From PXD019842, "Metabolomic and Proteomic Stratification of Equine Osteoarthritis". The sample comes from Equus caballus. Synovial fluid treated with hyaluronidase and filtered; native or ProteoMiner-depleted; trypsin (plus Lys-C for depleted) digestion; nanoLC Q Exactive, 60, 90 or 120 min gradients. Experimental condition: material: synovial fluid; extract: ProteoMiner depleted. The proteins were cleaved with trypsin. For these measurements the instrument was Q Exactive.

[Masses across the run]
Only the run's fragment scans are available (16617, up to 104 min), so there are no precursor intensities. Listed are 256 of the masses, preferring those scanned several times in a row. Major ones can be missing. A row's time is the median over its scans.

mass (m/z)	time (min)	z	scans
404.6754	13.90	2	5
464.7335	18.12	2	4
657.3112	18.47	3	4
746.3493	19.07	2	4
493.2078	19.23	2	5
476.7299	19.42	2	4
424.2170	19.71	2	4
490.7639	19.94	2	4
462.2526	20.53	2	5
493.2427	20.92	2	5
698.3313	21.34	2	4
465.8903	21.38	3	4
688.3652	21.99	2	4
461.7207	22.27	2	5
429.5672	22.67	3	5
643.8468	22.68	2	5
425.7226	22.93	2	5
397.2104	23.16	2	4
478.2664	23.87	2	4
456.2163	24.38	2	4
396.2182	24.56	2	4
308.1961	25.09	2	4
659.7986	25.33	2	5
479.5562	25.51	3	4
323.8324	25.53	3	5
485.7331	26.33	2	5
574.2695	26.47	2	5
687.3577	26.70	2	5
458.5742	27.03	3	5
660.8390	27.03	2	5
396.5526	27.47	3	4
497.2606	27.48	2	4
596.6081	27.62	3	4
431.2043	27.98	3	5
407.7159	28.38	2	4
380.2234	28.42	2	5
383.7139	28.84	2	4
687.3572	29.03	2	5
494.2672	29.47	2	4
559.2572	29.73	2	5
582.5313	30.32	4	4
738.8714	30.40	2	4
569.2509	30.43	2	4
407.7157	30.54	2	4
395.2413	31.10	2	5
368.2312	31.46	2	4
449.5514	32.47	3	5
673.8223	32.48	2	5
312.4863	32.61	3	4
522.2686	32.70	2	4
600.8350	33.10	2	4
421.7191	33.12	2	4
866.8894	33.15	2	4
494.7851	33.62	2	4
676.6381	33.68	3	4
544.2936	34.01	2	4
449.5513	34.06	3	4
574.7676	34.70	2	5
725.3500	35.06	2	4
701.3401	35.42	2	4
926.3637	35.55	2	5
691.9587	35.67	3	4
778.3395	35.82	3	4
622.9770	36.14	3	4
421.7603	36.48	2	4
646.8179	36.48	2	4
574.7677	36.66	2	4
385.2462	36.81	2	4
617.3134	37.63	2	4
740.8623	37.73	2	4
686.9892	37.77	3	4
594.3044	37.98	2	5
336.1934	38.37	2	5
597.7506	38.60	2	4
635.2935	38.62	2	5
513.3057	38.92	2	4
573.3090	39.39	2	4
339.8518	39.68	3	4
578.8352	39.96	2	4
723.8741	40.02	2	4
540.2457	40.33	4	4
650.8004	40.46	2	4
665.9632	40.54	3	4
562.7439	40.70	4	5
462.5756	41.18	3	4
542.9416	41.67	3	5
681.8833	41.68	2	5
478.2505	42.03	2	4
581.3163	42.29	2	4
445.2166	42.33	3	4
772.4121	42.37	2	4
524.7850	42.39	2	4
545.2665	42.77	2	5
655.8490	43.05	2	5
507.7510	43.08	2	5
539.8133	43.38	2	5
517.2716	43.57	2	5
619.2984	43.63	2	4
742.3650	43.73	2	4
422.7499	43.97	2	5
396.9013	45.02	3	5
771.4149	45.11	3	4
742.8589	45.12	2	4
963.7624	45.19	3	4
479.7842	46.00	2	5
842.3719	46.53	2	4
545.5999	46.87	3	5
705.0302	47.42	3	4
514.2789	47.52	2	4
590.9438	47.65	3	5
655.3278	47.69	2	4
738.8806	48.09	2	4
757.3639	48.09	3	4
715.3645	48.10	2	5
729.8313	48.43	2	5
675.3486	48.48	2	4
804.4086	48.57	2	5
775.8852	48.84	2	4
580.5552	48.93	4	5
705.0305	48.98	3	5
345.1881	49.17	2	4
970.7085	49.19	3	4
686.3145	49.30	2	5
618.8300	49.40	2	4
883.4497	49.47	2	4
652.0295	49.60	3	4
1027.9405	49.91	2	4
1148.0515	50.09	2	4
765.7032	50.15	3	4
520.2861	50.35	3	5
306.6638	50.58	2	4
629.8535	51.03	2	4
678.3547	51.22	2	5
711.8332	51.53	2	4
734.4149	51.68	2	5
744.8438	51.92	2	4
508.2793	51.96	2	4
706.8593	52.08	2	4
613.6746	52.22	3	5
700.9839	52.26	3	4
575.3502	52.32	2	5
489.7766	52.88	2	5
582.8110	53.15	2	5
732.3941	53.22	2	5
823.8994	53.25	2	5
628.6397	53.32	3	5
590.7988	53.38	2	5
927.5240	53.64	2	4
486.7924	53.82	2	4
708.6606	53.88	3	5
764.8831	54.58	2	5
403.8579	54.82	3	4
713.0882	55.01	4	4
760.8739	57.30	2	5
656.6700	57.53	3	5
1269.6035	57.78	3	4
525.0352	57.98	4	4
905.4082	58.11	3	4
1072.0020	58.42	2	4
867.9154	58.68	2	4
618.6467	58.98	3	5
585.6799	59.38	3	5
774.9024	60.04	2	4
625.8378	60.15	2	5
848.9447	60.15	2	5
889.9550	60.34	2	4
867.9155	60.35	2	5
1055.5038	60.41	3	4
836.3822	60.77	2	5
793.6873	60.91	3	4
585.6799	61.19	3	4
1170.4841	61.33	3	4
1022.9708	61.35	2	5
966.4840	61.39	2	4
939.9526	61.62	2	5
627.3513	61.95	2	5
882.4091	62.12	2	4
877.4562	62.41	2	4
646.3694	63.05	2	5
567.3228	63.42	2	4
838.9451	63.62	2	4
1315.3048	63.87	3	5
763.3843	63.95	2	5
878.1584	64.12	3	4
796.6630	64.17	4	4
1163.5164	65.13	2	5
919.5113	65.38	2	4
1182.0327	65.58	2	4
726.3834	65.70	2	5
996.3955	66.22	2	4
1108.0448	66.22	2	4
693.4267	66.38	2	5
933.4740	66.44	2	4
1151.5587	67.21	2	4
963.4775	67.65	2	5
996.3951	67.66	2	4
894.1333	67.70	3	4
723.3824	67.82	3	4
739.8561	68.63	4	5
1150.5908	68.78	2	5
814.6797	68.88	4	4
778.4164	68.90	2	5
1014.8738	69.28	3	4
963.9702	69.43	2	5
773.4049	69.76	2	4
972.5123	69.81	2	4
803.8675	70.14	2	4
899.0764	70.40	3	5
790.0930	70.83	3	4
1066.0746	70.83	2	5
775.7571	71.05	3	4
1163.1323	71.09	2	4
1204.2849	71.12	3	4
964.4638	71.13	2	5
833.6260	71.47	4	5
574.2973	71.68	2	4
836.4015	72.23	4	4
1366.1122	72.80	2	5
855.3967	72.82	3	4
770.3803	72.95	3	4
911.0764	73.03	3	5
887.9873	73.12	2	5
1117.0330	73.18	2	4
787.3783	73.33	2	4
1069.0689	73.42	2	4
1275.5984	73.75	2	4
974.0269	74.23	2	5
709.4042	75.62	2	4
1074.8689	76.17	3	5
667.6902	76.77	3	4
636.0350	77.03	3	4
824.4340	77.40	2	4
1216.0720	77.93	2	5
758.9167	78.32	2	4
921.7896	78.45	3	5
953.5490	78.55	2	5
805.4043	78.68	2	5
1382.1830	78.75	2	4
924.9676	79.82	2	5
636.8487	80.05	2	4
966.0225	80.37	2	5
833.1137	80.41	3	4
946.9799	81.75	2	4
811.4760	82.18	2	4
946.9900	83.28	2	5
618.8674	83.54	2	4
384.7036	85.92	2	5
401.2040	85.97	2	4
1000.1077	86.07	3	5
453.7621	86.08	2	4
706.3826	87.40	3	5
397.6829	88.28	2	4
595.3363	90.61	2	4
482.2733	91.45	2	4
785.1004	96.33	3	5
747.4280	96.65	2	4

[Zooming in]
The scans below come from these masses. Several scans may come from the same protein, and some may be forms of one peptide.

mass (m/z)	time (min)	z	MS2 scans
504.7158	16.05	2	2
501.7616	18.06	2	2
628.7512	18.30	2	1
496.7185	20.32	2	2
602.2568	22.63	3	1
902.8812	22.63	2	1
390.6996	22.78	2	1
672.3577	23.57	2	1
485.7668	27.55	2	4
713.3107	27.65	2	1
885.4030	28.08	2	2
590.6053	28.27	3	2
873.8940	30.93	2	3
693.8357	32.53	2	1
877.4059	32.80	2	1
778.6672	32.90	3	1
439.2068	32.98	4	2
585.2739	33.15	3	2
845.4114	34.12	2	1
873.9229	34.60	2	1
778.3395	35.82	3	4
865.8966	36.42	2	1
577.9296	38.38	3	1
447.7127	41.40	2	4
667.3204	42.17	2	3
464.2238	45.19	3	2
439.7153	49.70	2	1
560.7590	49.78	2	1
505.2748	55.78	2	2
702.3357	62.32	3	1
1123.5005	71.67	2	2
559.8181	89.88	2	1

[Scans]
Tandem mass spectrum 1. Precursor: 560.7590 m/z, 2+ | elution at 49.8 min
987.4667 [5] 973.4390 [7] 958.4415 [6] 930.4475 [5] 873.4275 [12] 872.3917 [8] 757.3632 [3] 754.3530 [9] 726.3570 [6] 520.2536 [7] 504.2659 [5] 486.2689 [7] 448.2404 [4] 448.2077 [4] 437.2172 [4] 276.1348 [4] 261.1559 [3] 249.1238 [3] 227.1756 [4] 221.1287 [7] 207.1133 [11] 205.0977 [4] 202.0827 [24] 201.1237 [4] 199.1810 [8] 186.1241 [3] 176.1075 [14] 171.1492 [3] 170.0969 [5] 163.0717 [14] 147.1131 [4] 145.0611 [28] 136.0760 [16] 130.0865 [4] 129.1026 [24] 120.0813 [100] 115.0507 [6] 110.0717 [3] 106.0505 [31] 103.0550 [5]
Possible sequences:
#1 FTDRFSFGGS | 99%
From: Serum amyloid A protein (SAA1, P19857)
Ions assigned: 106.0505 [y1]; 115.0507 [internal-GG]; 120.0813 [immonium F]; 145.0611 [y2-H2O]; 163.0717 [y2]; 202.0827 [y3-H2O]; 205.0977 [internal-FG]; 221.1287 [a2]; 249.1238 [b2]; 520.2536 [b4]; 726.3570 [a6]; 754.3530 [b6]; 757.3632 [y7]; 872.3917 [y8]; 930.4475 [a8]; 958.4415 [b8]; 973.4390 [y9]

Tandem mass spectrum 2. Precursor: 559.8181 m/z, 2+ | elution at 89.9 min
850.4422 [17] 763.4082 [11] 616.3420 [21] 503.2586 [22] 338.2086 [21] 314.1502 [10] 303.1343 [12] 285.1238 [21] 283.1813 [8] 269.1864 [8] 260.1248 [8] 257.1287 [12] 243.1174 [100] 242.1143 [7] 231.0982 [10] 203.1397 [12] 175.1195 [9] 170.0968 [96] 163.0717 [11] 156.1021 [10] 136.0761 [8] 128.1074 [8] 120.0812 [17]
Possible sequences:
#1 (+42.01)-LLSFLGEAAR | 99%
From: Serum amyloid A protein (LOC102150143, F6ZPQ6)
Ions assigned: 120.0812 [immonium F]; 128.1074 [a1]; 156.1021 [b1]; 175.1195 [y1]; 269.1864 [b2]; 338.2086 [b3-H2O]; 503.2586 [y5]; 616.3420 [y6]; 763.4082 [y7]; 850.4422 [y8]

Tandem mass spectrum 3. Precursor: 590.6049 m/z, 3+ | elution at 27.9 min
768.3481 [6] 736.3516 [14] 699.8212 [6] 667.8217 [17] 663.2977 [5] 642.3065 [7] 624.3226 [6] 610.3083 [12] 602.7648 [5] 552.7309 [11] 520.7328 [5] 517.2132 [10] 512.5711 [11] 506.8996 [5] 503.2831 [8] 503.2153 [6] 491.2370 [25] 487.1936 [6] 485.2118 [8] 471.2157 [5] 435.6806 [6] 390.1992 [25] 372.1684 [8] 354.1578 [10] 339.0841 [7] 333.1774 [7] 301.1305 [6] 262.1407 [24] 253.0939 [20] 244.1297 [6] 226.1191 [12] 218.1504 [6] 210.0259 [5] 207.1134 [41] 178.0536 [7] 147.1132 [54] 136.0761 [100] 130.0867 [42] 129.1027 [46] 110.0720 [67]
Possible sequences:
#1 AYHDM(+15.99)REANYIGADK | 99%
From: Serum amyloid A protein (LOC102150143, F6ZPQ6)
Ions assigned: 110.0720 [immonium H]; 129.1027 [y1-H2O]; 130.0867 [y1-NH3]; 136.0761 [immonium Y]; 147.1132 [y1]; 207.1134 [a2]; 244.1297 [y2-H2O]; 253.0939 [internal-HD]; 262.1407 [y2]; 301.1305 [internal-YH]; 333.1774 [y3]; 354.1578 [b3-H2O]; 372.1684 [b3]; 390.1992 [y4]; 487.1936 [b4]; 503.2831 [y5]; 512.5711 [y13 3+]; 552.7309 [b9 2+]; 610.3083 [y11-CH4SO 2+]; 642.3065 [y11 2+]; 667.8217 [y12-CH4SO 2+]; 699.8212 [y12 2+]; 736.3516 [y13-CH4SO 2+]; 768.3481 [y13 2+]

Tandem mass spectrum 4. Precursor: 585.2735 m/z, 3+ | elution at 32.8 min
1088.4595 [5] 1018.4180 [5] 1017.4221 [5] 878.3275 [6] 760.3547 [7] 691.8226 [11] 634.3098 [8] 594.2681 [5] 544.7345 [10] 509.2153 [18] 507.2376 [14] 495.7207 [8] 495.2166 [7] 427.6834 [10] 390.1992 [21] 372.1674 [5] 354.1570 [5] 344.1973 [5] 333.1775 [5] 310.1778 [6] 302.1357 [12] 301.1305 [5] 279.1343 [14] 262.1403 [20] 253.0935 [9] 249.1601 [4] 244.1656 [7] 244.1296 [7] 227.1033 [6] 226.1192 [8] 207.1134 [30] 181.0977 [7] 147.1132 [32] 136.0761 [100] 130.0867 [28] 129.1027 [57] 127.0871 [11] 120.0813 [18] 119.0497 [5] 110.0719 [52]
Against scan 3, this peptide measures about 15.99 Da lighter. The peaks in common include scan 3's b3, y1, y2, y3 and y4. Shifted by that mass, divided by the ion's charge: that scan's b9 2+ to 544.7345, y11 2+ to 634.3098, y12 2+ to 691.8226, y13 2+ to 760.3547, y13 3+ to 507.2376.
Possible sequences:
#1 AYHDMREANYIGADK | 95%
From: Serum amyloid A protein (LOC102150143, F6ZPQ6)
Ions assigned: 110.0719 [immonium H]; 129.1027 [y1-H2O]; 130.0867 [y1-NH3]; 136.0761 [immonium Y]; 147.1132 [y1]; 207.1134 [a2]; 244.1296 [y2-H2O]; 253.0935 [internal-HD]; 262.1403 [y2]; 301.1305 [internal-YH]; 333.1775 [y3]; 354.1570 [b3-H2O]; 372.1674 [b3]; 390.1992 [y4]; 507.2376 [y13 3+]; 544.7345 [b9 2+]; 634.3098 [y11 2+]; 691.8226 [y12 2+]; 760.3547 [y13 2+]; 1088.4595 [b9]

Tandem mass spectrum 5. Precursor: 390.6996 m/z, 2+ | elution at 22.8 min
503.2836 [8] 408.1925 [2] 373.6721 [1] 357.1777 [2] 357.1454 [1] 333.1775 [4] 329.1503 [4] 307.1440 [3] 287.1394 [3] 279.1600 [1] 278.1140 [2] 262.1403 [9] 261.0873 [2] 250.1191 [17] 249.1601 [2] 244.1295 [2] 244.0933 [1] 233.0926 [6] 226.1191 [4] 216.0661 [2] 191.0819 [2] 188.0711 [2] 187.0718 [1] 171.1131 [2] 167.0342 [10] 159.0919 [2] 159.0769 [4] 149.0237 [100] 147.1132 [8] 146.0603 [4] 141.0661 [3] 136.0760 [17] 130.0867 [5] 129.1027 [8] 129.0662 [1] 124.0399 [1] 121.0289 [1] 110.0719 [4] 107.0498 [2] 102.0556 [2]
Compared with scan 4, this peptide measures about 973.41 Da lighter. Shared peaks include that scan's y1, y2 and y3.
Possible sequences:
#1 NYIGADK | 95%
From: Serum amyloid A protein (LOC102150143, F6ZPQ6)
Ions assigned: 129.1027 [y1-H2O]; 130.0867 [y1-NH3]; 136.0760 [immonium Y]; 147.1132 [y1]; 244.0933 [internal-GAD]; 244.1295 [y2-H2O]; 250.1191 [a2]; 261.0873 [b2-NH3]; 262.1403 [y2]; 278.1140 [b2]; 333.1775 [y3]; 357.1777 [internal-IGAD]; 503.2836 [y5]

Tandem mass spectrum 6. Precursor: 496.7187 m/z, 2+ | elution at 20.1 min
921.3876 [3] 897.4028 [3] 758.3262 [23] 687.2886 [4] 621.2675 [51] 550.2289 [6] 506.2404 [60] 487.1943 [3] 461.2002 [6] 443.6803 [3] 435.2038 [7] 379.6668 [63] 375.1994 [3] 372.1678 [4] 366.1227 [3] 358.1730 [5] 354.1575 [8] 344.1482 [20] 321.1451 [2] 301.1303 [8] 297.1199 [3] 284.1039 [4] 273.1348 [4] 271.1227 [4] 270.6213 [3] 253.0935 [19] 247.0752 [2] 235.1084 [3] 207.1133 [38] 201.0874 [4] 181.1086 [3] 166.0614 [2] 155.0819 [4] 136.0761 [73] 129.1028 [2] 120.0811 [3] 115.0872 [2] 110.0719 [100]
Against scan 3, the neutral mass is about 777.37 Da lighter. Shared peaks include that scan's b3 and b4. Moved by the same mass, divided by the ion's charge: that scan's y13 2+ to 379.6668 (y6 2+ here).
Possible sequences:
#1 AYHDMREA | 99%
From: Serum amyloid A protein (LOC102150143, F6ZPQ6)
Ions assigned: 110.0719 [immonium H]; 136.0761 [immonium Y]; 201.0874 [y2-H2O]; 207.1133 [a2]; 235.1084 [b2]; 247.0752 [internal-DM]; 253.0935 [internal-HD]; 273.1348 [internal-YH-CO]; 301.1303 [internal-YH]; 354.1575 [b3-H2O]; 358.1730 [y3-NH3]; 372.1678 [b3]; 375.1994 [y3]; 379.6668 [y6 2+]; 443.6803 [b7-NH3 2+]; 461.2002 [y7 2+]; 487.1943 [b4]; 506.2404 [y4]; 621.2675 [y5]; 758.3262 [y6]; 921.3876 [y7]

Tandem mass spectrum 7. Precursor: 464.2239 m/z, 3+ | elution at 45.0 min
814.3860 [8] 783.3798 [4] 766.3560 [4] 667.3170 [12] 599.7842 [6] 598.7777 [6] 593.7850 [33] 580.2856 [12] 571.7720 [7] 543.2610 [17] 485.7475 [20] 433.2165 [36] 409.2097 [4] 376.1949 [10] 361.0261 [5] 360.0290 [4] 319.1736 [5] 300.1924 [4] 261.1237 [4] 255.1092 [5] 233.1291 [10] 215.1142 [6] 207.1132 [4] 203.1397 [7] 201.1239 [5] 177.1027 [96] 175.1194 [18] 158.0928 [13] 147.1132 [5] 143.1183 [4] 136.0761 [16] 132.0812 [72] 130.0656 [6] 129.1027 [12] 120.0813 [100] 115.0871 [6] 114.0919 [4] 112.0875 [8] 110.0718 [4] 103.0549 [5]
Possible sequences:
#1 (+57.02)-FTDRFSFGGSGR | 90%
From: Serum amyloid A protein (SAA1, P19857)
Ions assigned: 112.0875 [immonium R-NH3]; 120.0813 [immonium F]; 158.0928 [y1-NH3]; 175.1194 [y1]; 177.1027 [a1]; 215.1142 [y2-NH3]; 319.1736 [y3]; 376.1949 [y4]; 433.2165 [y5]; 485.7475 [y9 2+]; 543.2610 [y10 2+]; 580.2856 [y6]; 593.7850 [y11 2+]; 667.3170 [y7]; 814.3860 [y8]

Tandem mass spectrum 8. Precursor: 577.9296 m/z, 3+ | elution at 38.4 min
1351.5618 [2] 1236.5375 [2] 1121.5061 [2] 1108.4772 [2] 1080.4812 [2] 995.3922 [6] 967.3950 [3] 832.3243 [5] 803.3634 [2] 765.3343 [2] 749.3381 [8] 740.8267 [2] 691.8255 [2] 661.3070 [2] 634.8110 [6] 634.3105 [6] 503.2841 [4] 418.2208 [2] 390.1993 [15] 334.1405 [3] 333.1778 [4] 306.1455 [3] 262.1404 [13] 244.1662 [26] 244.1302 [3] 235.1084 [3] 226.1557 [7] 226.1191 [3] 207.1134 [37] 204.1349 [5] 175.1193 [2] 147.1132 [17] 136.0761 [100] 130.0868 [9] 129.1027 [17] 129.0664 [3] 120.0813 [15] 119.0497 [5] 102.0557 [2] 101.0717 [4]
Against scan 5, this peptide measures about 951.38 Da heavier. The peaks in common include that scan's y1, y2, y3 and y5.
Possible sequences:
#1 AYN(+0.98)DMREANYIGADK | 90%
From: Serum amyloid A protein (SAA1, P19857)
Ions assigned: 101.0717 [internal-GA-CO]; 102.0557 [immonium E]; 129.0664 [internal-GA]; 129.1027 [y1-H2O]; 130.0868 [y1-NH3]; 136.0761 [immonium Y]; 147.1132 [y1]; 207.1134 [a2]; 235.1084 [b2]; 244.1302 [y2-H2O]; 262.1404 [y2]; 333.1778 [y3]; 390.1993 [y4]; 503.2841 [y5]; 634.3105 [y11 2+]; 634.8110 [y11 2+ 13C]; 691.8255 [y12 2+]; 740.8267 [y13-NH3 2+]; 749.3381 [y13 2+]

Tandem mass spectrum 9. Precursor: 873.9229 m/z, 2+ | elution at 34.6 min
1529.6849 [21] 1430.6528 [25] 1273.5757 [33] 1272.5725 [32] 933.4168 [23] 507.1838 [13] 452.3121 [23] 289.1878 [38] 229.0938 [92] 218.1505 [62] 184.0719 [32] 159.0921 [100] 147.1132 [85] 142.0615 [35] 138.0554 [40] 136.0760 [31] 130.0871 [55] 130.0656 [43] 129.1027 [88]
Possible sequences:
#1 (+57.02)-GNYDAAQRGPGGAWAAK | 30%
From: Serum amyloid A protein (LOC102150143, F6ZPQ6), if the peptide is right
Ions assigned: 129.1027 [y1-H2O]; 130.0871 [y1-NH3]; 136.0760 [immonium Y]; 147.1132 [y1]; 159.0921 [immonium W]; 218.1505 [y2]; 229.0938 [b2]; 289.1878 [y3]; 507.1838 [b4]; 933.4168 [b8]; 1272.5725 [b13]; 1273.5757 [b13 13C]; 1529.6849 [b15]

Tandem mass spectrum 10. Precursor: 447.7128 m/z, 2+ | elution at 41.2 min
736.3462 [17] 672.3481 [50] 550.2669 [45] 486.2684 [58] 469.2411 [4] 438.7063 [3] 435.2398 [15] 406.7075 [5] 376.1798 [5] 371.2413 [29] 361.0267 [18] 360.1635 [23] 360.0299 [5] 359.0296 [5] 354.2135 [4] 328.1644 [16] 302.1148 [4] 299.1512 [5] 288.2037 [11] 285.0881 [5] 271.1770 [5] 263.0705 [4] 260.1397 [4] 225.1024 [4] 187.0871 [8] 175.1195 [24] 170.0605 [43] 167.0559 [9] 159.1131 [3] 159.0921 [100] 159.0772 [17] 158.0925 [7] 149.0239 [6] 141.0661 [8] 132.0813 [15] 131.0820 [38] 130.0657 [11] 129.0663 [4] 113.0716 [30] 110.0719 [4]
Possible sequences:
#1 GTWDM(+15.99)IR | 50%
#2 GTWDM(+15.99)LR | 50%
The sequence fits with Ile and with Leu.
From: Serum amyloid A protein (LOC102150143, F6ZPQ6)
Ions assigned (best match): 131.0820 [a2]; 141.0661 [b2-H2O]; 158.0925 [y1-NH3]; 159.0772 [b2]; 159.0921 [immonium W]; 175.1195 [y1]; 263.0705 [internal-DM(+15.99)]; 271.1770 [y2-NH3]; 288.2037 [y2]; 302.1148 [internal-WD]; 360.1635 [y5-NH3 2+]; 371.2413 [y3-CH4SO]; 435.2398 [y3]; 438.7063 [precursor-H2O 2+]; 486.2684 [y4-CH4SO]; 550.2669 [y4]; 672.3481 [y5-CH4SO]; 736.3462 [y5]

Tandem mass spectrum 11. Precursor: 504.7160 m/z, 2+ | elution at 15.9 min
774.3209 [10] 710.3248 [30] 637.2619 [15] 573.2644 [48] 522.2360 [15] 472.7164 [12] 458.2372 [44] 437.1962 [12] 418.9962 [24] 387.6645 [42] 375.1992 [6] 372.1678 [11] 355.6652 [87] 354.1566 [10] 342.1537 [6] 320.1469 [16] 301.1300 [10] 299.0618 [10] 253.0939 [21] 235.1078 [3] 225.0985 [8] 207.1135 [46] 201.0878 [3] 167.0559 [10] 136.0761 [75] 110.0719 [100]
Relative to scan 6, this peptide measures about 15.99 Da heavier. Recurring here: that scan's b2, b3 and y3. Shifted by that mass, divided by the ion's charge: scan 6's y4 to 522.2360, y5 to 637.2619, y6 to 774.3209, y6 2+ to 387.6645.
Possible sequences:
#1 AYHDM(+15.99)REA | 99%
From: Serum amyloid A protein (LOC102150143, F6ZPQ6)
Ions assigned: 110.0719 [immonium H]; 136.0761 [immonium Y]; 201.0878 [y2-H2O]; 207.1135 [a2]; 225.0985 [internal-HD-CO]; 235.1078 [b2]; 253.0939 [internal-HD]; 301.1300 [internal-YH]; 354.1566 [b3-H2O]; 355.6652 [y6-CH4SO 2+]; 372.1678 [b3]; 375.1992 [y3]; 387.6645 [y6 2+]; 458.2372 [y4-CH4SO]; 472.7164 [precursor-CH4SO 2+]; 522.2360 [y4]; 573.2644 [y5-CH4SO]; 637.2619 [y5]; 710.3248 [y6-CH4SO]; 774.3209 [y6]

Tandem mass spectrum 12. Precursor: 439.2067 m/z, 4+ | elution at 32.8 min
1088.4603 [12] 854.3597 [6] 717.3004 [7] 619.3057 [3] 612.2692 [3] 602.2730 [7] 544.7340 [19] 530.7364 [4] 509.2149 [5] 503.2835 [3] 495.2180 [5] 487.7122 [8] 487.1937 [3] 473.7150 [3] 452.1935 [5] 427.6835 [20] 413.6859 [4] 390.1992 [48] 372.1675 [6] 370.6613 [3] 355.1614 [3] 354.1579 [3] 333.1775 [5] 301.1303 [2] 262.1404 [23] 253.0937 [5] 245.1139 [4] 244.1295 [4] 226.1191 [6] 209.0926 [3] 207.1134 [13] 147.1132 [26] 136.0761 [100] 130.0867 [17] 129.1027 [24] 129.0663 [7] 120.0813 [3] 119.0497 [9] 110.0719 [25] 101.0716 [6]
The same neutral mass as scan 4, in a different charge state and at about the same time. Recurring here: scan 4's b3, b9, b9 2+, y1, y2, y3 and y4.
Possible sequences:
#1 AYHDMREANYIGADK | 99%
From: Serum amyloid A protein (LOC102150143, F6ZPQ6)
Ions assigned: 101.0716 [internal-GA-CO]; 110.0719 [immonium H]; 129.0663 [internal-GA]; 129.1027 [y1-H2O]; 130.0867 [y1-NH3]; 136.0761 [immonium Y]; 147.1132 [y1]; 207.1134 [a2]; 244.1295 [y2-H2O]; 245.1139 [y2-NH3]; 253.0937 [internal-HD]; 262.1404 [y2]; 301.1303 [internal-YH]; 333.1775 [y3]; 354.1579 [b3-H2O]; 372.1675 [b3]; 390.1992 [y4]; 452.1935 [b7 2+]; 487.1937 [b4]; 487.7122 [b8 2+]; 503.2835 [y5]; 544.7340 [b9 2+]; 1088.4603 [b9]

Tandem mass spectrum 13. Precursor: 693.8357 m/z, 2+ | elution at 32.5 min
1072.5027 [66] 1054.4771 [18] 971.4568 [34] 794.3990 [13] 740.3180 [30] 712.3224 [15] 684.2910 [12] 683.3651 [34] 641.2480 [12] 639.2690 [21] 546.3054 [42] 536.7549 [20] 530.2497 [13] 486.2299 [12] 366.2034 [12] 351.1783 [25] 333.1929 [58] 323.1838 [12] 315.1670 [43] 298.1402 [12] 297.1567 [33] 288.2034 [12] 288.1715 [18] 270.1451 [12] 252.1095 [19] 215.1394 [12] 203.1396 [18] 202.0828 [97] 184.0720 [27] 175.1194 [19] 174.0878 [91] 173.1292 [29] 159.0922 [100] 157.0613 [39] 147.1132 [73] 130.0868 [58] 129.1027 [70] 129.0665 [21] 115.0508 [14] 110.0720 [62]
Possible sequences:
#1 NSLTC(+57.02)QHGGVWK | 99%
From: Complement component 4 binding protein alpha (C4BPA, A0A3Q2HVB6)
Ions assigned: 110.0720 [immonium H]; 115.0508 [internal-GG]; 129.1027 [y1-H2O]; 130.0868 [y1-NH3]; 147.1132 [y1]; 159.0922 [immonium W]; 174.0878 [a2]; 184.0720 [b2-H2O]; 202.0828 [b2]; 215.1394 [internal-LT]; 252.1095 [internal-HGG]; 297.1567 [b3-H2O]; 298.1402 [b3-NH3]; 315.1670 [b3]; 333.1929 [y2]; 351.1783 [internal-HGGV]; 486.2299 [y8 2+]; 536.7549 [y9 2+]; 546.3054 [y5]; 683.3651 [y6]; 794.3990 [y7-NH3]; 971.4568 [y8]; 1054.4771 [b10]; 1072.5027 [y9]

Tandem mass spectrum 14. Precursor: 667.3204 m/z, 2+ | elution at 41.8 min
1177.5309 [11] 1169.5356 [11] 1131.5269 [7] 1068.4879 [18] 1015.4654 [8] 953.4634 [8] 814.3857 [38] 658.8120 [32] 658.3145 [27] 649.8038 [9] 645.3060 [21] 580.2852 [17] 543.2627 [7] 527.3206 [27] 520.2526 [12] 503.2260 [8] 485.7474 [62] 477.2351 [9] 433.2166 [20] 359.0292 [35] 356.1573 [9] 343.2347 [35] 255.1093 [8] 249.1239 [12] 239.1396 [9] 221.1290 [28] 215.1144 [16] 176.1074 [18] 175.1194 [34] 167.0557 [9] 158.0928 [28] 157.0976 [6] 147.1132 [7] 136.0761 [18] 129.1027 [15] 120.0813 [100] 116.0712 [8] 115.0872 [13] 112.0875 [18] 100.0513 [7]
Compared with scan 7, the neutral mass is about 57.02 Da lighter. Recurring here: scan 7's y1, y5, y6, y8, y9 2+ and y10 2+.
Possible sequences:
#1 FTDRFSFGGSGR | 99%
From: Serum amyloid A protein (SAA1, P19857)
Ions assigned: 112.0875 [immonium R-NH3]; 120.0813 [immonium F]; 158.0928 [y1-NH3]; 175.1194 [y1]; 215.1144 [y2-NH3]; 221.1290 [a2]; 249.1239 [b2]; 433.2166 [y5]; 477.2351 [y9-NH3 2+]; 485.7474 [y9 2+]; 503.2260 [b4-NH3]; 520.2526 [b4]; 543.2627 [y10 2+]; 580.2852 [y6]; 658.3145 [precursor-H2O 2+]; 658.8120 [precursor-NH3 2+]; 814.3857 [y8]; 953.4634 [y9-NH3]; 1015.4654 [b9]; 1068.4879 [y10-NH3]; 1169.5356 [y11-NH3]

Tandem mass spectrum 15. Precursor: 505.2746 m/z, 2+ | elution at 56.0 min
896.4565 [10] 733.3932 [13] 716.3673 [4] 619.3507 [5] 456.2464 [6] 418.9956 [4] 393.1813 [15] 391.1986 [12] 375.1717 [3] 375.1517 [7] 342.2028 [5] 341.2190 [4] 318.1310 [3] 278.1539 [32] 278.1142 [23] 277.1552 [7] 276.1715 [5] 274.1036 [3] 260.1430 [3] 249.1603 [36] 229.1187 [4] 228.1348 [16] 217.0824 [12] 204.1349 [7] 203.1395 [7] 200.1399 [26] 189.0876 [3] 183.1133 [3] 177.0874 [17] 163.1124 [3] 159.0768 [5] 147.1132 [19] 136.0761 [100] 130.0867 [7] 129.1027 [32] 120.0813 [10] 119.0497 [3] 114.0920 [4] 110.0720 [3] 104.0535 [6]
Possible sequences:
#1 IYNILDMK | 99%
From: C4a anaphylatoxin (LOC100059239, A0A9L0R7H5)
Ions assigned: 104.0535 [immonium M]; 129.1027 [y1-H2O]; 130.0867 [y1-NH3]; 136.0761 [immonium Y]; 147.1132 [y1]; 200.1399 [internal-NI-CO]; 228.1348 [internal-NI]; 229.1187 [internal-LD]; 249.1603 [a2]; 260.1430 [y2-H2O]; 277.1552 [b2]; 278.1142 [internal-YN]; 278.1539 [y2]; 341.2190 [internal-NIL]; 342.2028 [internal-ILD]; 375.1717 [y3-H2O]; 391.1986 [b3]; 393.1813 [y3]; 456.2464 [internal-NILD]; 619.3507 [y5]; 716.3673 [y6-NH3]; 733.3932 [y6]; 896.4565 [y7]

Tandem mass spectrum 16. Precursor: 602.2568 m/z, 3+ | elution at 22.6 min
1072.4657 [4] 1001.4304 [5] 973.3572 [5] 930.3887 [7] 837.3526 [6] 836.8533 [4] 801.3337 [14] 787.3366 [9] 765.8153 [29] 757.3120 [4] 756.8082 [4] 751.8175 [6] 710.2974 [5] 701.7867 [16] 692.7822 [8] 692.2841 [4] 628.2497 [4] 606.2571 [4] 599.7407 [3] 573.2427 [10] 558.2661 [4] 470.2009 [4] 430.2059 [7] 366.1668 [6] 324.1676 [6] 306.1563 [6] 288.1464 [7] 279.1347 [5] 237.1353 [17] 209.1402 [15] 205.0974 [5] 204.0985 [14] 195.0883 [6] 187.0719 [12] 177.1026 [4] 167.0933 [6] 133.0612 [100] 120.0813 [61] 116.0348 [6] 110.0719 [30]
Possible sequences:
#1 FGDSGHGAEDSRADQAAN | 90%
From: Serum amyloid A protein (LOC102150143, F6ZPQ6)
Ions assigned: 110.0719 [immonium H]; 116.0348 [y1-NH3]; 120.0813 [immonium F]; 133.0612 [y1]; 167.0933 [internal-GH-CO]; 177.1026 [a2]; 187.0719 [y2-NH3]; 195.0883 [internal-GH]; 204.0985 [y2]; 205.0974 [b2]; 430.2059 [internal-DSRA]; 692.7822 [b14-H2O 2+]; 701.7867 [b14 2+]; 756.8082 [b15-H2O 2+]; 757.3120 [b15-H2O 2+ 13C]; 765.8153 [b15 2+]; 801.3337 [b16 2+]; 836.8533 [b17 2+]; 837.3526 [b17 2+ 13C]; 930.3887 [y9-NH3]

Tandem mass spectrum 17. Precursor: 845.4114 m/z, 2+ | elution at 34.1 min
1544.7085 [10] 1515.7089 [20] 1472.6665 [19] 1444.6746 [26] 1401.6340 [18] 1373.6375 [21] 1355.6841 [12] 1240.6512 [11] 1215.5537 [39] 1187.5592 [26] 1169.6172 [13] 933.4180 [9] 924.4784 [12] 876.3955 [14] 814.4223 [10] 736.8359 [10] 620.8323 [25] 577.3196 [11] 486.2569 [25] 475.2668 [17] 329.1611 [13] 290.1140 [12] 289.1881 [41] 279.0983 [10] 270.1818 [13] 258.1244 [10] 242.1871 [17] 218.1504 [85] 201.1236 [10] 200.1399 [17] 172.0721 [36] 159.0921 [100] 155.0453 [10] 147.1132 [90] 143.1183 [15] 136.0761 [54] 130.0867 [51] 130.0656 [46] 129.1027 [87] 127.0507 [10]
Possible sequences:
#1 GNYDAAQRGPGGAWAAK | 99%
From: Serum amyloid A protein (LOC102150143, F6ZPQ6)
Ions assigned: 129.1027 [y1-H2O]; 130.0867 [y1-NH3]; 136.0761 [immonium Y]; 147.1132 [y1]; 155.0453 [b2-NH3]; 159.0921 [immonium W]; 172.0721 [b2]; 200.1399 [y2-H2O]; 201.1236 [y2-NH3]; 218.1504 [y2]; 258.1244 [internal-AW]; 279.0983 [internal-YD]; 289.1881 [y3]; 329.1611 [internal-AWA]; 475.2668 [y4]; 620.8323 [y13 2+]; 736.8359 [b15 2+]; 814.4223 [y9]; 876.3955 [b8]; 933.4180 [b9]; 1169.6172 [y12]; 1187.5592 [a13]; 1215.5537 [b13]; 1240.6512 [y13]; 1355.6841 [y14]; 1373.6375 [a14]; 1401.6340 [b14]; 1444.6746 [a15]; 1472.6665 [b15]

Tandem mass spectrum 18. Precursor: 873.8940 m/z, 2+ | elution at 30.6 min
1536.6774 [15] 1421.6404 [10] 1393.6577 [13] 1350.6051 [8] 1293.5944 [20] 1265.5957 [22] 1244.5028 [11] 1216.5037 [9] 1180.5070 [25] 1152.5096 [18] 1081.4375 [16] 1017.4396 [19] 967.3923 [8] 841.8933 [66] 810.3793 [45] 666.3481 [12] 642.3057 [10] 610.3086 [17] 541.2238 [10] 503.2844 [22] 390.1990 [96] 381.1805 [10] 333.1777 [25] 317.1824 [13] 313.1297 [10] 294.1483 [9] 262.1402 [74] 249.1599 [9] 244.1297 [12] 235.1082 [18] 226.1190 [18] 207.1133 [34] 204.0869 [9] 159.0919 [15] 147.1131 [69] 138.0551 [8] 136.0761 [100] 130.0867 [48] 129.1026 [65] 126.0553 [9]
Relative to scan 8, the neutral mass is about 15.01 Da heavier. Recurring here: scan 8's b2, y1, y2, y3, y4 and y5.
Possible sequences:
#1 AYNDM(+15.99)REANYIGADK | 99%
From: Serum amyloid A protein (SAA1, P19857)
Ions assigned: 129.1026 [y1-H2O]; 130.0867 [y1-NH3]; 136.0761 [immonium Y]; 147.1131 [y1]; 207.1133 [a2]; 235.1082 [b2]; 244.1297 [y2-H2O]; 262.1402 [y2]; 333.1777 [y3]; 390.1990 [y4]; 503.2844 [y5]; 541.2238 [b9 2+]; 610.3086 [y11-CH4SO 2+]; 642.3057 [y11 2+]; 666.3481 [y6]; 841.8933 [precursor-CH4SO 2+]; 967.3923 [b8]; 1017.4396 [b9-CH4SO]; 1081.4375 [b9]; 1180.5070 [b10-CH4SO]; 1216.5037 [a10]; 1244.5028 [b10]; 1265.5957 [y11-H2O]; 1293.5944 [b11-CH4SO]; 1350.6051 [b12-CH4SO]; 1421.6404 [b13-CH4SO]; 1536.6774 [b14-CH4SO]

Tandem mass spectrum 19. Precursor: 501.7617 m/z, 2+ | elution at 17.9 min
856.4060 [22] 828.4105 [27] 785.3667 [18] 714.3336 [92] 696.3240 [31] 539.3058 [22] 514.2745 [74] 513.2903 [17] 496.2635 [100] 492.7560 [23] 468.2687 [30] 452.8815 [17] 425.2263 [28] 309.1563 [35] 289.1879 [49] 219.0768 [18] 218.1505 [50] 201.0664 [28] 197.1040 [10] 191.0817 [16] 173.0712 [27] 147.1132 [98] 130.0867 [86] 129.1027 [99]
Against scan 17, the neutral mass is about 687.30 Da lighter. Recurring here: scan 17's y1, y2 and y3. Moved by the same mass: scan 17's b14 to 714.3336 (b7 here), b15 to 785.3667 (b8 here).
Possible sequences:
#1 RGPGGAW(+31.99)AAK | 90%
From: Serum amyloid A protein (LOC102150143, F6ZPQ6)
Ions assigned: 129.1027 [y1-H2O]; 130.0867 [y1-NH3]; 147.1132 [y1]; 197.1040 [b2-NH3]; 218.1505 [y2]; 289.1879 [y3]; 425.2263 [b5]; 468.2687 [a6]; 492.7560 [precursor-H2O 2+]; 496.2635 [b6]; 696.3240 [b7-H2O]; 714.3336 [b7]; 785.3667 [b8]; 828.4105 [a9]; 856.4060 [b9]

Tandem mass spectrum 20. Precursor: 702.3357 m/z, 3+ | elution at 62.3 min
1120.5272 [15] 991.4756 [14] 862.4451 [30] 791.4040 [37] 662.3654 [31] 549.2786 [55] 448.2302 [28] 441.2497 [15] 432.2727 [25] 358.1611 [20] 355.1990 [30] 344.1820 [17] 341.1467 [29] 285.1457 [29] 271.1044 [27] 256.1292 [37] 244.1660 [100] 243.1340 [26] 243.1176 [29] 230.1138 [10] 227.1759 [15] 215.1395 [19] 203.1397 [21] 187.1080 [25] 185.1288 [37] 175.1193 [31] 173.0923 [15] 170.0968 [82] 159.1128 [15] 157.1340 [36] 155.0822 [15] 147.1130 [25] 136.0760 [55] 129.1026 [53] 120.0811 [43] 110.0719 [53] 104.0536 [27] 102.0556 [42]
Possible sequences:
#1 AIIESPGGEMEEAELTSWR | 99%
From: C4a anaphylatoxin (LOC100059239, A0A9L0R7H5)
Ions assigned: 102.0556 [immonium E]; 104.0536 [immonium M]; 157.1340 [a2]; 175.1193 [y1]; 185.1288 [b2]; 341.1467 [internal-PGGE]; 344.1820 [internal-ELT]; 448.2302 [y3]; 549.2786 [y4]; 662.3654 [y5]; 791.4040 [y6]; 862.4451 [y7]; 1120.5272 [y9]

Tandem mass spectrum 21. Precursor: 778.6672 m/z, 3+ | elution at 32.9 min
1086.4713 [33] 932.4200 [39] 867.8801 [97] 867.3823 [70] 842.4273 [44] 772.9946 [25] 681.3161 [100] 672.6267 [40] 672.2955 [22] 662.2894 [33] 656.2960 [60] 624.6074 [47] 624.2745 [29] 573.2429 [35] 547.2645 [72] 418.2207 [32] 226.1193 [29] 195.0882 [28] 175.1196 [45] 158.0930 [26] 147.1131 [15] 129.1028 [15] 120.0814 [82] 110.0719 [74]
Possible sequences:
#1 FGDSGHGAEDSRADQAAN(+0.98)EWGR | 90%
From: Serum amyloid A protein (LOC102150143, F6ZPQ6)
Ions assigned: 110.0719 [immonium H]; 120.0814 [immonium F]; 158.0930 [y1-NH3]; 175.1196 [y1]; 195.0882 [internal-GH]; 418.2207 [y3]; 547.2645 [y4]; 662.2894 [y5]; 672.2955 [y19 3+]; 672.6267 [y19 3+ 13C]; 681.3161 [y12 2+]; 772.9946 [precursor-NH3 3+]; 867.3823 [y16 2+]; 867.8801 [y16 2+ 13C]; 932.4200 [y8]

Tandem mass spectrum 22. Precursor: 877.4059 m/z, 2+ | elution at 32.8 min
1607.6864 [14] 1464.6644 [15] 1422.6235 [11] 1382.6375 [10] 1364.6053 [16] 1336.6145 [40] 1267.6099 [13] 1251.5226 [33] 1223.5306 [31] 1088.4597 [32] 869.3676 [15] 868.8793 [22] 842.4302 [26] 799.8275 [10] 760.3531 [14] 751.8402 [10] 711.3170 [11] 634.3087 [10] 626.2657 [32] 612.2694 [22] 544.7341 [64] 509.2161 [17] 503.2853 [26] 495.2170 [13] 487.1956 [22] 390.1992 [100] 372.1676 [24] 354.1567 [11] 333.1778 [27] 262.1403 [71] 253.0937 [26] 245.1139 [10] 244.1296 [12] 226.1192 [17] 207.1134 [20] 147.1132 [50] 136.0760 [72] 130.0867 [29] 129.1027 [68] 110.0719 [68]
The same neutral mass as scan 12, in a different charge state and at about the same time. Shared peaks include that scan's b4, b9, b9 2+, y1, y2, y3, y4 and y5.
Possible sequences:
#1 AYHDMREANYIGADK | 99%
From: Serum amyloid A protein (LOC102150143, F6ZPQ6)
Ions assigned: 110.0719 [immonium H]; 129.1027 [y1-H2O]; 130.0867 [y1-NH3]; 136.0760 [immonium Y]; 147.1132 [y1]; 207.1134 [a2]; 244.1296 [y2-H2O]; 245.1139 [y2-NH3]; 253.0937 [internal-HD]; 262.1403 [y2]; 333.1778 [y3]; 354.1567 [b3-H2O]; 372.1676 [b3]; 390.1992 [y4]; 487.1956 [b4]; 503.2853 [y5]; 544.7341 [b9 2+]; 626.2657 [b10 2+]; 634.3087 [y11 2+]; 711.3170 [b12 2+]; 751.8402 [y13-NH3 2+]; 760.3531 [y13 2+]; 1088.4597 [b9]; 1223.5306 [a10]; 1251.5226 [b10]; 1267.6099 [y11]; 1336.6145 [a11]; 1364.6053 [b11]; 1382.6375 [y12]; 1607.6864 [b14]

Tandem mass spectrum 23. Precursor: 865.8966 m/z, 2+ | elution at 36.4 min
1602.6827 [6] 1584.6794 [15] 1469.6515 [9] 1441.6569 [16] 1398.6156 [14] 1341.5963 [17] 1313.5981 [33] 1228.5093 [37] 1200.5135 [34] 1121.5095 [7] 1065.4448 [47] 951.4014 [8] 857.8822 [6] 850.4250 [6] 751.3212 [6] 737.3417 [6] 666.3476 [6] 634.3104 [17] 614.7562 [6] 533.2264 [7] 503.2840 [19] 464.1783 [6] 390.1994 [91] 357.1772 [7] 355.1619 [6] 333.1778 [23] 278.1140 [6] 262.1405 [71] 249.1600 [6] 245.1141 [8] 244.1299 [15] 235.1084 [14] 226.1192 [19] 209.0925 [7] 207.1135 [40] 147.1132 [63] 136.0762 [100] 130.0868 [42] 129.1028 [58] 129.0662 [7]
Against scan 8, this peptide measures about 0.99 Da lighter. The peaks in common include that scan's b2, y1, y2, y3, y4, y5 and y11 2+.
Possible sequences:
#1 AYNDMREANYIGADK | 99%
From: Serum amyloid A protein (SAA1, P19857)
Ions assigned: 129.0662 [internal-GA]; 129.1028 [y1-H2O]; 130.0868 [y1-NH3]; 136.0762 [immonium Y]; 147.1132 [y1]; 207.1135 [a2]; 235.1084 [b2]; 244.1299 [y2-H2O]; 245.1141 [y2-NH3]; 262.1405 [y2]; 278.1140 [internal-YN]; 333.1778 [y3]; 357.1772 [internal-IGAD]; 390.1994 [y4]; 464.1783 [b4]; 503.2840 [y5]; 533.2264 [b9 2+]; 614.7562 [b10 2+]; 634.3104 [y11 2+]; 666.3476 [y6]; 751.3212 [b6]; 951.4014 [b8]; 1065.4448 [b9]; 1200.5135 [a10]; 1228.5093 [b10]; 1313.5981 [a11]; 1341.5963 [b11]; 1398.6156 [b12]; 1441.6569 [a13]; 1469.6515 [b13]; 1584.6794 [b14]

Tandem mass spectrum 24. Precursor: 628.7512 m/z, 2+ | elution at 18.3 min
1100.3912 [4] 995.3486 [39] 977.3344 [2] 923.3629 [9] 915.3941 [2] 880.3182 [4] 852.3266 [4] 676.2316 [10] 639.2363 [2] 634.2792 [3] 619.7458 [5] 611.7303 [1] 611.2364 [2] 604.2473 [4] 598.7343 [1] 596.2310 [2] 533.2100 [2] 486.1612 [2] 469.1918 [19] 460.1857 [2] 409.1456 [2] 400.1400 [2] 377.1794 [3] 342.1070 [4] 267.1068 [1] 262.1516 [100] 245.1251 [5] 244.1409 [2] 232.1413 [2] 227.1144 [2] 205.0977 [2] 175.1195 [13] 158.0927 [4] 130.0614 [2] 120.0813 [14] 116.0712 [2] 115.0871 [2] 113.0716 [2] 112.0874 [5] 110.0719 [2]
Possible sequences:
#1 FGDSGHGAEDSR with a sodium ion in place of a proton (+21.982 Da) (unlocalised) | 90%
From: Serum amyloid A protein (LOC102150143, F6ZPQ6)
Ions assigned: 110.0719 [immonium H]; 112.0874 [immonium R-NH3]; 120.0813 [immonium F]; 158.0927 [y1-NH3]; 175.1195 [y1]; 205.0977 [b2]; 244.1409 [y2-H2O]; 245.1251 [y2-NH3]; 262.1516 [y2]; 342.1070 [b3]; 377.1794 [y3]; 486.1612 [b5]; 619.7458 [precursor-H2O 2+]; 634.2792 [y6]; 852.3266 [a9]; 880.3182 [b9]; 915.3941 [y9]; 977.3344 [b10-H2O]; 995.3486 [b10]

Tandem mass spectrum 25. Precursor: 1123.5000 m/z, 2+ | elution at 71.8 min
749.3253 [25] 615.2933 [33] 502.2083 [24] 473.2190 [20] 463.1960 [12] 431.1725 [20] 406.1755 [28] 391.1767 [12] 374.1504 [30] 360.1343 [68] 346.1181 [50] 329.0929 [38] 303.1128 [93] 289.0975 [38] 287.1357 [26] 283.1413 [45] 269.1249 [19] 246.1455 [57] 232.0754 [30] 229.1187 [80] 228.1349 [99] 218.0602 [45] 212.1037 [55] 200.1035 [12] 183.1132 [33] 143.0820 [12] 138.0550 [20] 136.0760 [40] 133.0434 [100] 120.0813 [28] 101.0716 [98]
Possible sequences:
#1 AAC(+57.02)AQLSDFLQEYGTQGC(+57.02)QV | 90%
From: C4a anaphylatoxin (LOC100059239, A0A9L0R7H5)
Ions assigned: 101.0716 [immonium Q]; 120.0813 [immonium F]; 133.0434 [immonium C(cam)]; 136.0760 [immonium Y]; 143.0820 [b2]; 228.1349 [y2-H2O]; 229.1187 [y2-NH3]; 246.1455 [y2]; 269.1249 [internal-GTQ-H2O]; 287.1357 [internal-GTQ]; 303.1128 [b3]; 346.1181 [internal-QGC(+57.02)]; 360.1343 [internal-C(+57.02)AQ]; 374.1504 [b4]; 406.1755 [y3]; 431.1725 [internal-AC(+57.02)AQ]; 463.1960 [y4]; 473.2190 [internal-C(+57.02)AQL]; 502.2083 [b5]; 615.2933 [b6]; 749.3253 [y7]

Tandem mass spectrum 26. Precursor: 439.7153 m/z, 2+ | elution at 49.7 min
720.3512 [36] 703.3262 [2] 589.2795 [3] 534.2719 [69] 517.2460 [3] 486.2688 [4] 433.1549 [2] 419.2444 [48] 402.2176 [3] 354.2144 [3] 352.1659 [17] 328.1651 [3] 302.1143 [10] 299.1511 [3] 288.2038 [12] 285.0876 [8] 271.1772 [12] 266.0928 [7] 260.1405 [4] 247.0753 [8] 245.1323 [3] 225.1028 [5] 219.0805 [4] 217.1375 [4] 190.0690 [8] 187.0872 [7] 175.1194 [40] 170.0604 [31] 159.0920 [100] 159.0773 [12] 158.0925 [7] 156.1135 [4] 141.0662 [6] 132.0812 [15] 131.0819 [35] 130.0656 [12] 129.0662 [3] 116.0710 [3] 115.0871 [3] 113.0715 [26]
Possible sequences:
#1 GTWDMIR | 50%
#2 GTWDMLR | 50%
The sequence fits with Ile and with Leu.
From: Serum amyloid A protein (LOC102150143, F6ZPQ6)
Ions assigned (best match): 131.0819 [a2]; 141.0662 [b2-H2O]; 158.0925 [y1-NH3]; 159.0773 [b2]; 159.0920 [immonium W]; 175.1194 [y1]; 217.1375 [internal-MI-CO]; 219.0805 [internal-DM-CO]; 245.1323 [internal-MI]; 247.0753 [internal-DM]; 271.1772 [y2-NH3]; 288.2038 [y2]; 302.1143 [internal-WD]; 352.1659 [y5-NH3 2+]; 402.2176 [y3-NH3]; 419.2444 [y3]; 433.1549 [internal-WDM]; 517.2460 [y4-NH3]; 534.2719 [y4]; 703.3262 [y5-NH3]; 720.3512 [y5]

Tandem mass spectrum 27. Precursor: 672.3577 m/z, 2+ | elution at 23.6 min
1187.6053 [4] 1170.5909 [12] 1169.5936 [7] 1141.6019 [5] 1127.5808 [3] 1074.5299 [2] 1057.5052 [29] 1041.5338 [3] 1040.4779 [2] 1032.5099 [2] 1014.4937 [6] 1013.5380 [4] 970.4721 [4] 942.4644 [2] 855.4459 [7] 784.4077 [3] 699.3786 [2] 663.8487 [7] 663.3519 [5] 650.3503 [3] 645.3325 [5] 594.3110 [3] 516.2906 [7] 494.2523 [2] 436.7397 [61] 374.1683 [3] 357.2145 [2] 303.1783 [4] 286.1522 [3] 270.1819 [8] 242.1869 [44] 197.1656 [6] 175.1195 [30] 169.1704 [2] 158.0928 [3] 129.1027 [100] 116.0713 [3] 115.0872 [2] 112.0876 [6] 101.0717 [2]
Possible sequences:
#1 (+57.02)-VISDARENVQR | 90%
From: a variant or close relative of Serum amyloid A protein (LOC102150143, F6ZPQ6)
Ions assigned: 101.0717 [immonium Q]; 112.0876 [immonium R-NH3]; 129.1027 [a1]; 158.0928 [y1-NH3]; 175.1195 [y1]; 242.1869 [a2]; 270.1819 [b2]; 286.1522 [y2-NH3]; 303.1783 [y2]; 357.2145 [b3]; 436.7397 [y7 2+]; 494.2523 [y8 2+]; 516.2906 [y4]; 594.3110 [y10 2+]; 645.3325 [y5]; 663.3519 [precursor-H2O 2+]; 663.8487 [precursor-NH3 2+]; 699.3786 [b6]; 784.4077 [y6-NH3]; 855.4459 [y7-NH3]; 942.4644 [b8]; 970.4721 [y8-NH3]; 1013.5380 [a9]; 1041.5338 [b9]; 1057.5052 [y9-NH3]; 1074.5299 [y9]; 1141.6019 [a10]; 1169.5936 [b10]; 1170.5909 [y10-NH3]; 1187.6053 [y10]

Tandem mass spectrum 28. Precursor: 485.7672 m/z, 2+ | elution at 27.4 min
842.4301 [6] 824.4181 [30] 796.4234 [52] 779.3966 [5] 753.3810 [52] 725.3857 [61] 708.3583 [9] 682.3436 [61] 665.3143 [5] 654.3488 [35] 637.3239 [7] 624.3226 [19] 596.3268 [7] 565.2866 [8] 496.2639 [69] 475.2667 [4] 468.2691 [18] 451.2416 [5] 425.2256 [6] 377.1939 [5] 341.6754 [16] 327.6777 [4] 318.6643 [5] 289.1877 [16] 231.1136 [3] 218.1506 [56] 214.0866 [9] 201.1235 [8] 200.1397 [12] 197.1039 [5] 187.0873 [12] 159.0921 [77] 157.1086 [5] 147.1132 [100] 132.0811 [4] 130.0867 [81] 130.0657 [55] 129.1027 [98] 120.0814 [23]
Compared with scan 19, this peptide measures about 31.99 Da lighter. Recurring here: that scan's b5, b6, y1, y2 and y3. Moved by the same mass: scan 19's b7 to 682.3436, b8 to 753.3810, b9 to 824.4181.
Possible sequences:
#1 RGPGGAWAAK | 99%
From: Serum amyloid A protein (LOC102150143, F6ZPQ6)
Ions assigned: 129.1027 [y1-H2O]; 130.0867 [y1-NH3]; 147.1132 [y1]; 159.0921 [immonium W]; 197.1039 [b2-NH3]; 200.1397 [y2-H2O]; 201.1235 [y2-NH3]; 218.1506 [y2]; 289.1877 [y3]; 341.6754 [b7 2+]; 377.1939 [b8 2+]; 425.2256 [b5]; 468.2691 [a6]; 475.2667 [y4]; 496.2639 [b6]; 654.3488 [a7]; 665.3143 [b7-NH3]; 682.3436 [b7]; 725.3857 [a8]; 753.3810 [b8]; 796.4234 [a9]; 824.4181 [b9]

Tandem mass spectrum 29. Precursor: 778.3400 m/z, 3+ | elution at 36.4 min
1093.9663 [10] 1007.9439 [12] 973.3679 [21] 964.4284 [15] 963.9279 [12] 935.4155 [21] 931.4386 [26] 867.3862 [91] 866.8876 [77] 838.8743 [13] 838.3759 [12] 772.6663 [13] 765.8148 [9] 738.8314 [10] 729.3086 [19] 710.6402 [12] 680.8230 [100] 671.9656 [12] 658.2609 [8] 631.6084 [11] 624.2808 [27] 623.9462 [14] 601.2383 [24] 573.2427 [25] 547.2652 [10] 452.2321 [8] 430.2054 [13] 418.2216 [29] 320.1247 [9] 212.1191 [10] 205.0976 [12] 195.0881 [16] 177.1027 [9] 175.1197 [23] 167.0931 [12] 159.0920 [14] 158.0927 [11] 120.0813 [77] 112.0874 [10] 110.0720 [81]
Relative to scan 21, the neutral mass is about 0.98 Da lighter. Shared peaks include scan 21's y1, y3 and y4. Shifted by that mass, divided by the ion's charge: that scan's y8 to 931.4386, y12 2+ to 680.8230, y16 2+ to 866.8876, y19 3+ to 671.9656.
Possible sequences:
#1 FGDSGHGAEDSRADQAANEWGR | 99%
From: Serum amyloid A protein (LOC102150143, F6ZPQ6)
Ions assigned: 110.0720 [immonium H]; 112.0874 [immonium R-NH3]; 120.0813 [immonium F]; 158.0927 [y1-NH3]; 159.0920 [immonium W]; 167.0931 [internal-GH-CO]; 175.1197 [y1]; 177.1027 [a2]; 195.0881 [internal-GH]; 205.0976 [b2]; 320.1247 [b3]; 418.2216 [y3]; 430.2054 [internal-DSRA]; 547.2652 [y4]; 573.2427 [a6]; 601.2383 [b6]; 658.2609 [b7]; 671.9656 [y19 3+]; 680.8230 [y12 2+]; 765.8148 [b15 2+]; 772.6663 [precursor-NH3 3+]; 838.3759 [y15 2+]; 838.8743 [y15 2+ 13C]; 866.8876 [y16 2+]; 867.3862 [y16 2+ 13C]; 931.4386 [y8]; 935.4155 [y17 2+]; 963.9279 [y18 2+]; 964.4284 [y18 2+ 13C]; 973.3679 [b10]

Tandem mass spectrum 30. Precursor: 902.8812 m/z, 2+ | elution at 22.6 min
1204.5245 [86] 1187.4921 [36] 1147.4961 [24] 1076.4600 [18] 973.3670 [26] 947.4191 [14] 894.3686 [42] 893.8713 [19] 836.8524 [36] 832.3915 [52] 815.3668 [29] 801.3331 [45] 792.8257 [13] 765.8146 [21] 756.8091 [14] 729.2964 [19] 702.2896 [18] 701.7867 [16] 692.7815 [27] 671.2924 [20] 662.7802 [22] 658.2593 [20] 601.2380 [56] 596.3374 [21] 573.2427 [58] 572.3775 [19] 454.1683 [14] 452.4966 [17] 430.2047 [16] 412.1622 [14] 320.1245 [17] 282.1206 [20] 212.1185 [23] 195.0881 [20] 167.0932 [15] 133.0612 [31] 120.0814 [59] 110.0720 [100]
The same neutral mass as scan 16, at another charge and at about the same time. Shared peaks include that scan's b14 2+, b15 2+, b16 2+, b17 2+ and y1.
Possible sequences:
#1 FGDSGHGAEDSRADQAAN | 99%
From: Serum amyloid A protein (LOC102150143, F6ZPQ6)
Ions assigned: 110.0720 [immonium H]; 120.0814 [immonium F]; 133.0612 [y1]; 167.0932 [internal-GH-CO]; 195.0881 [internal-GH]; 282.1206 [internal-SGH]; 320.1245 [b3]; 430.2047 [internal-DSRA]; 573.2427 [a6]; 601.2380 [b6]; 658.2593 [b7]; 662.7802 [y13-NH3 2+]; 671.2924 [y13 2+]; 692.7815 [b14-H2O 2+]; 701.7867 [b14 2+]; 702.2896 [b14 2+ 13C]; 729.2964 [b8]; 756.8091 [b15-H2O 2+]; 765.8146 [b15 2+]; 792.8257 [b16-NH3 2+]; 801.3331 [b16 2+]; 815.3668 [y8-NH3]; 832.3915 [y8]; 836.8524 [b17 2+]; 893.8713 [precursor-H2O 2+]; 894.3686 [precursor-NH3 2+]; 947.4191 [y9]; 973.3670 [b10]; 1076.4600 [y10]; 1147.4961 [y11]; 1187.4921 [y12-NH3]; 1204.5245 [y12]

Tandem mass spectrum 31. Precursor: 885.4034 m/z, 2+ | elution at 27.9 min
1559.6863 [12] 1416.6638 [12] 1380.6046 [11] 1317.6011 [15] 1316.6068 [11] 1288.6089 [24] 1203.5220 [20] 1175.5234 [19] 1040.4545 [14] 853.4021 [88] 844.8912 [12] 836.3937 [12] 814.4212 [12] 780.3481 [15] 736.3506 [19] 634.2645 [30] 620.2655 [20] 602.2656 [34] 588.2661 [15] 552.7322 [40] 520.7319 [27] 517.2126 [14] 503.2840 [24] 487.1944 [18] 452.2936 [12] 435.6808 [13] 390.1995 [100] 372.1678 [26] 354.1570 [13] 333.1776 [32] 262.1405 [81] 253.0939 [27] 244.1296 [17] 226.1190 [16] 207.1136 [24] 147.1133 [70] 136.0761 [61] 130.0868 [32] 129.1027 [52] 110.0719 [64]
Same neutral mass as scan 3, at another charge and at about the same time. The peaks in common include that scan's b3, b4, b9 2+, y1, y2, y3, y4 and y5.
Possible sequences:
#1 AYHDM(+15.99)REANYIGADK | 99%
From: Serum amyloid A protein (LOC102150143, F6ZPQ6)
Ions assigned: 110.0719 [immonium H]; 129.1027 [y1-H2O]; 130.0868 [y1-NH3]; 136.0761 [immonium Y]; 147.1133 [y1]; 207.1136 [a2]; 244.1296 [y2-H2O]; 253.0939 [internal-HD]; 262.1405 [y2]; 333.1776 [y3]; 354.1570 [b3-H2O]; 372.1678 [b3]; 390.1995 [y4]; 487.1944 [b4]; 503.2840 [y5]; 552.7322 [b9 2+]; 634.2645 [b10 2+]; 853.4021 [precursor-CH4SO 2+]; 1040.4545 [b9-CH4SO]; 1203.5220 [b10-CH4SO]; 1316.6068 [b11-CH4SO]; 1317.6011 [b11-CH4SO 13C]; 1380.6046 [b11]; 1559.6863 [b14-CH4SO]

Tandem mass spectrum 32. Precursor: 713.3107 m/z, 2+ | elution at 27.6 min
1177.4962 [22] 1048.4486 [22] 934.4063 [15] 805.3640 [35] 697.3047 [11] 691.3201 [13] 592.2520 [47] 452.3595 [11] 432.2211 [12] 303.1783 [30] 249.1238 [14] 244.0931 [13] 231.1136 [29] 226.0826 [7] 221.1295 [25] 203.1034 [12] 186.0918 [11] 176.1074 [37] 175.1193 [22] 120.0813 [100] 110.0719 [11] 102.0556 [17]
Possible sequences:
#1 FTENENVC(+57.02)EQR | 99%
From: Afamin (AFM, F7B3I5)
Ions assigned: 102.0556 [immonium E]; 120.0813 [immonium F]; 175.1193 [y1]; 221.1295 [a2]; 226.0826 [internal-EN-H2O]; 231.1136 [b2-H2O]; 244.0931 [internal-EN]; 249.1238 [b2]; 303.1783 [y2]; 432.2211 [y3]; 592.2520 [y4]; 691.3201 [y5]; 805.3640 [y6]; 934.4063 [y7]; 1048.4486 [y8]; 1177.4962 [y9]

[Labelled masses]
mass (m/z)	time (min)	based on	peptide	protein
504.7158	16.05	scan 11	AYHDM(+15.99)REA	Serum amyloid A protein (F6ZPQ6)
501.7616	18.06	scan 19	RGPGGAW(+31.99)AAK	Serum amyloid A protein (F6ZPQ6)
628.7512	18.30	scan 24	FGDSGHGAEDSR with a sodium ion in place of a proton (+21.982 Da) (unlocalised)	Serum amyloid A protein (F6ZPQ6)
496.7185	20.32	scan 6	AYHDMREA	Serum amyloid A protein (F6ZPQ6)
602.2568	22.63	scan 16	FGDSGHGAEDSRADQAAN	Serum amyloid A protein (F6ZPQ6)
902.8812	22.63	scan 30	FGDSGHGAEDSRADQAAN	Serum amyloid A protein (F6ZPQ6)
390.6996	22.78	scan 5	NYIGADK	Serum amyloid A protein (F6ZPQ6)
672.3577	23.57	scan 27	(+57.02)-VISDARENVQR	a variant or close relative of Serum amyloid A protein (F6ZPQ6)
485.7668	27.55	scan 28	RGPGGAWAAK	Serum amyloid A protein (F6ZPQ6)
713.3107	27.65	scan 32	FTENENVC(+57.02)EQR	AFM
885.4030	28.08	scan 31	AYHDM(+15.99)REANYIGADK	Serum amyloid A protein (F6ZPQ6)
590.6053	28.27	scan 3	AYHDM(+15.99)REANYIGADK	Serum amyloid A protein (F6ZPQ6)
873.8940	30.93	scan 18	AYNDM(+15.99)REANYIGADK	SAA1
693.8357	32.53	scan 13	NSLTC(+57.02)QHGGVWK	C4BPA
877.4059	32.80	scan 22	AYHDMREANYIGADK	Serum amyloid A protein (F6ZPQ6)
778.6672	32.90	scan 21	FGDSGHGAEDSRADQAAN(+0.98)EWGR	Serum amyloid A protein (F6ZPQ6)
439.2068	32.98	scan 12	AYHDMREANYIGADK	Serum amyloid A protein (F6ZPQ6)
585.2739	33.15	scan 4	AYHDMREANYIGADK	Serum amyloid A protein (F6ZPQ6)
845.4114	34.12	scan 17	GNYDAAQRGPGGAWAAK	Serum amyloid A protein (F6ZPQ6)
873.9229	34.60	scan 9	(+57.02)-GNYDAAQRGPGGAWAAK (only a guess)	Serum amyloid A protein (F6ZPQ6), if the peptide is right
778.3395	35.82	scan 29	FGDSGHGAEDSRADQAANEWGR	Serum amyloid A protein (F6ZPQ6)
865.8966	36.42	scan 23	AYNDMREANYIGADK	SAA1
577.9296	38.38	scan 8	AYN(+0.98)DMREANYIGADK	SAA1
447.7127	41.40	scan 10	GTWDM(+15.99)IR (I or L uncertain)	Serum amyloid A protein (F6ZPQ6)
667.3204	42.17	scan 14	FTDRFSFGGSGR	SAA1
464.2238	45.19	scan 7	(+57.02)-FTDRFSFGGSGR	SAA1
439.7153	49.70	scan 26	GTWDMIR (I or L uncertain)	Serum amyloid A protein (F6ZPQ6)
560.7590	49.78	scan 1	FTDRFSFGGS	SAA1
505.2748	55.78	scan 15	IYNILDMK	C4a anaphylatoxin (A0A9L0R7H5)
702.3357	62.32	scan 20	AIIESPGGEMEEAELTSWR	C4a anaphylatoxin (A0A9L0R7H5)
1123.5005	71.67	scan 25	AAC(+57.02)AQLSDFLQEYGTQGC(+57.02)QV	C4a anaphylatoxin (A0A9L0R7H5)
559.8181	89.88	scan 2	(+42.01)-LLSFLGEAAR	Serum amyloid A protein (F6ZPQ6)

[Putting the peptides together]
- Scans 1, 7, 8, 14, 18 and 23: 3 peptides of Serum amyloid A protein (SAA1, P19857). These scans cover residues 18-32 and 66-77 of its 110 residues.
- Scans 2, 3, 4, 5, 6, 10, 11, 12, 16, 17, 19, 21, 22, 24, 26, 27, 28, 29, 30 and 31: 11 peptides of Serum amyloid A protein (LOC102150143, F6ZPQ6) or of its close relatives. Scan 9 may belong here too.
- Scans 15, 20 and 25: 3 peptides of C4a anaphylatoxin (LOC100059239, A0A9L0R7H5). These scans cover residues 343-361, 1383-1390 and 1725-1744 of its 1744 residues.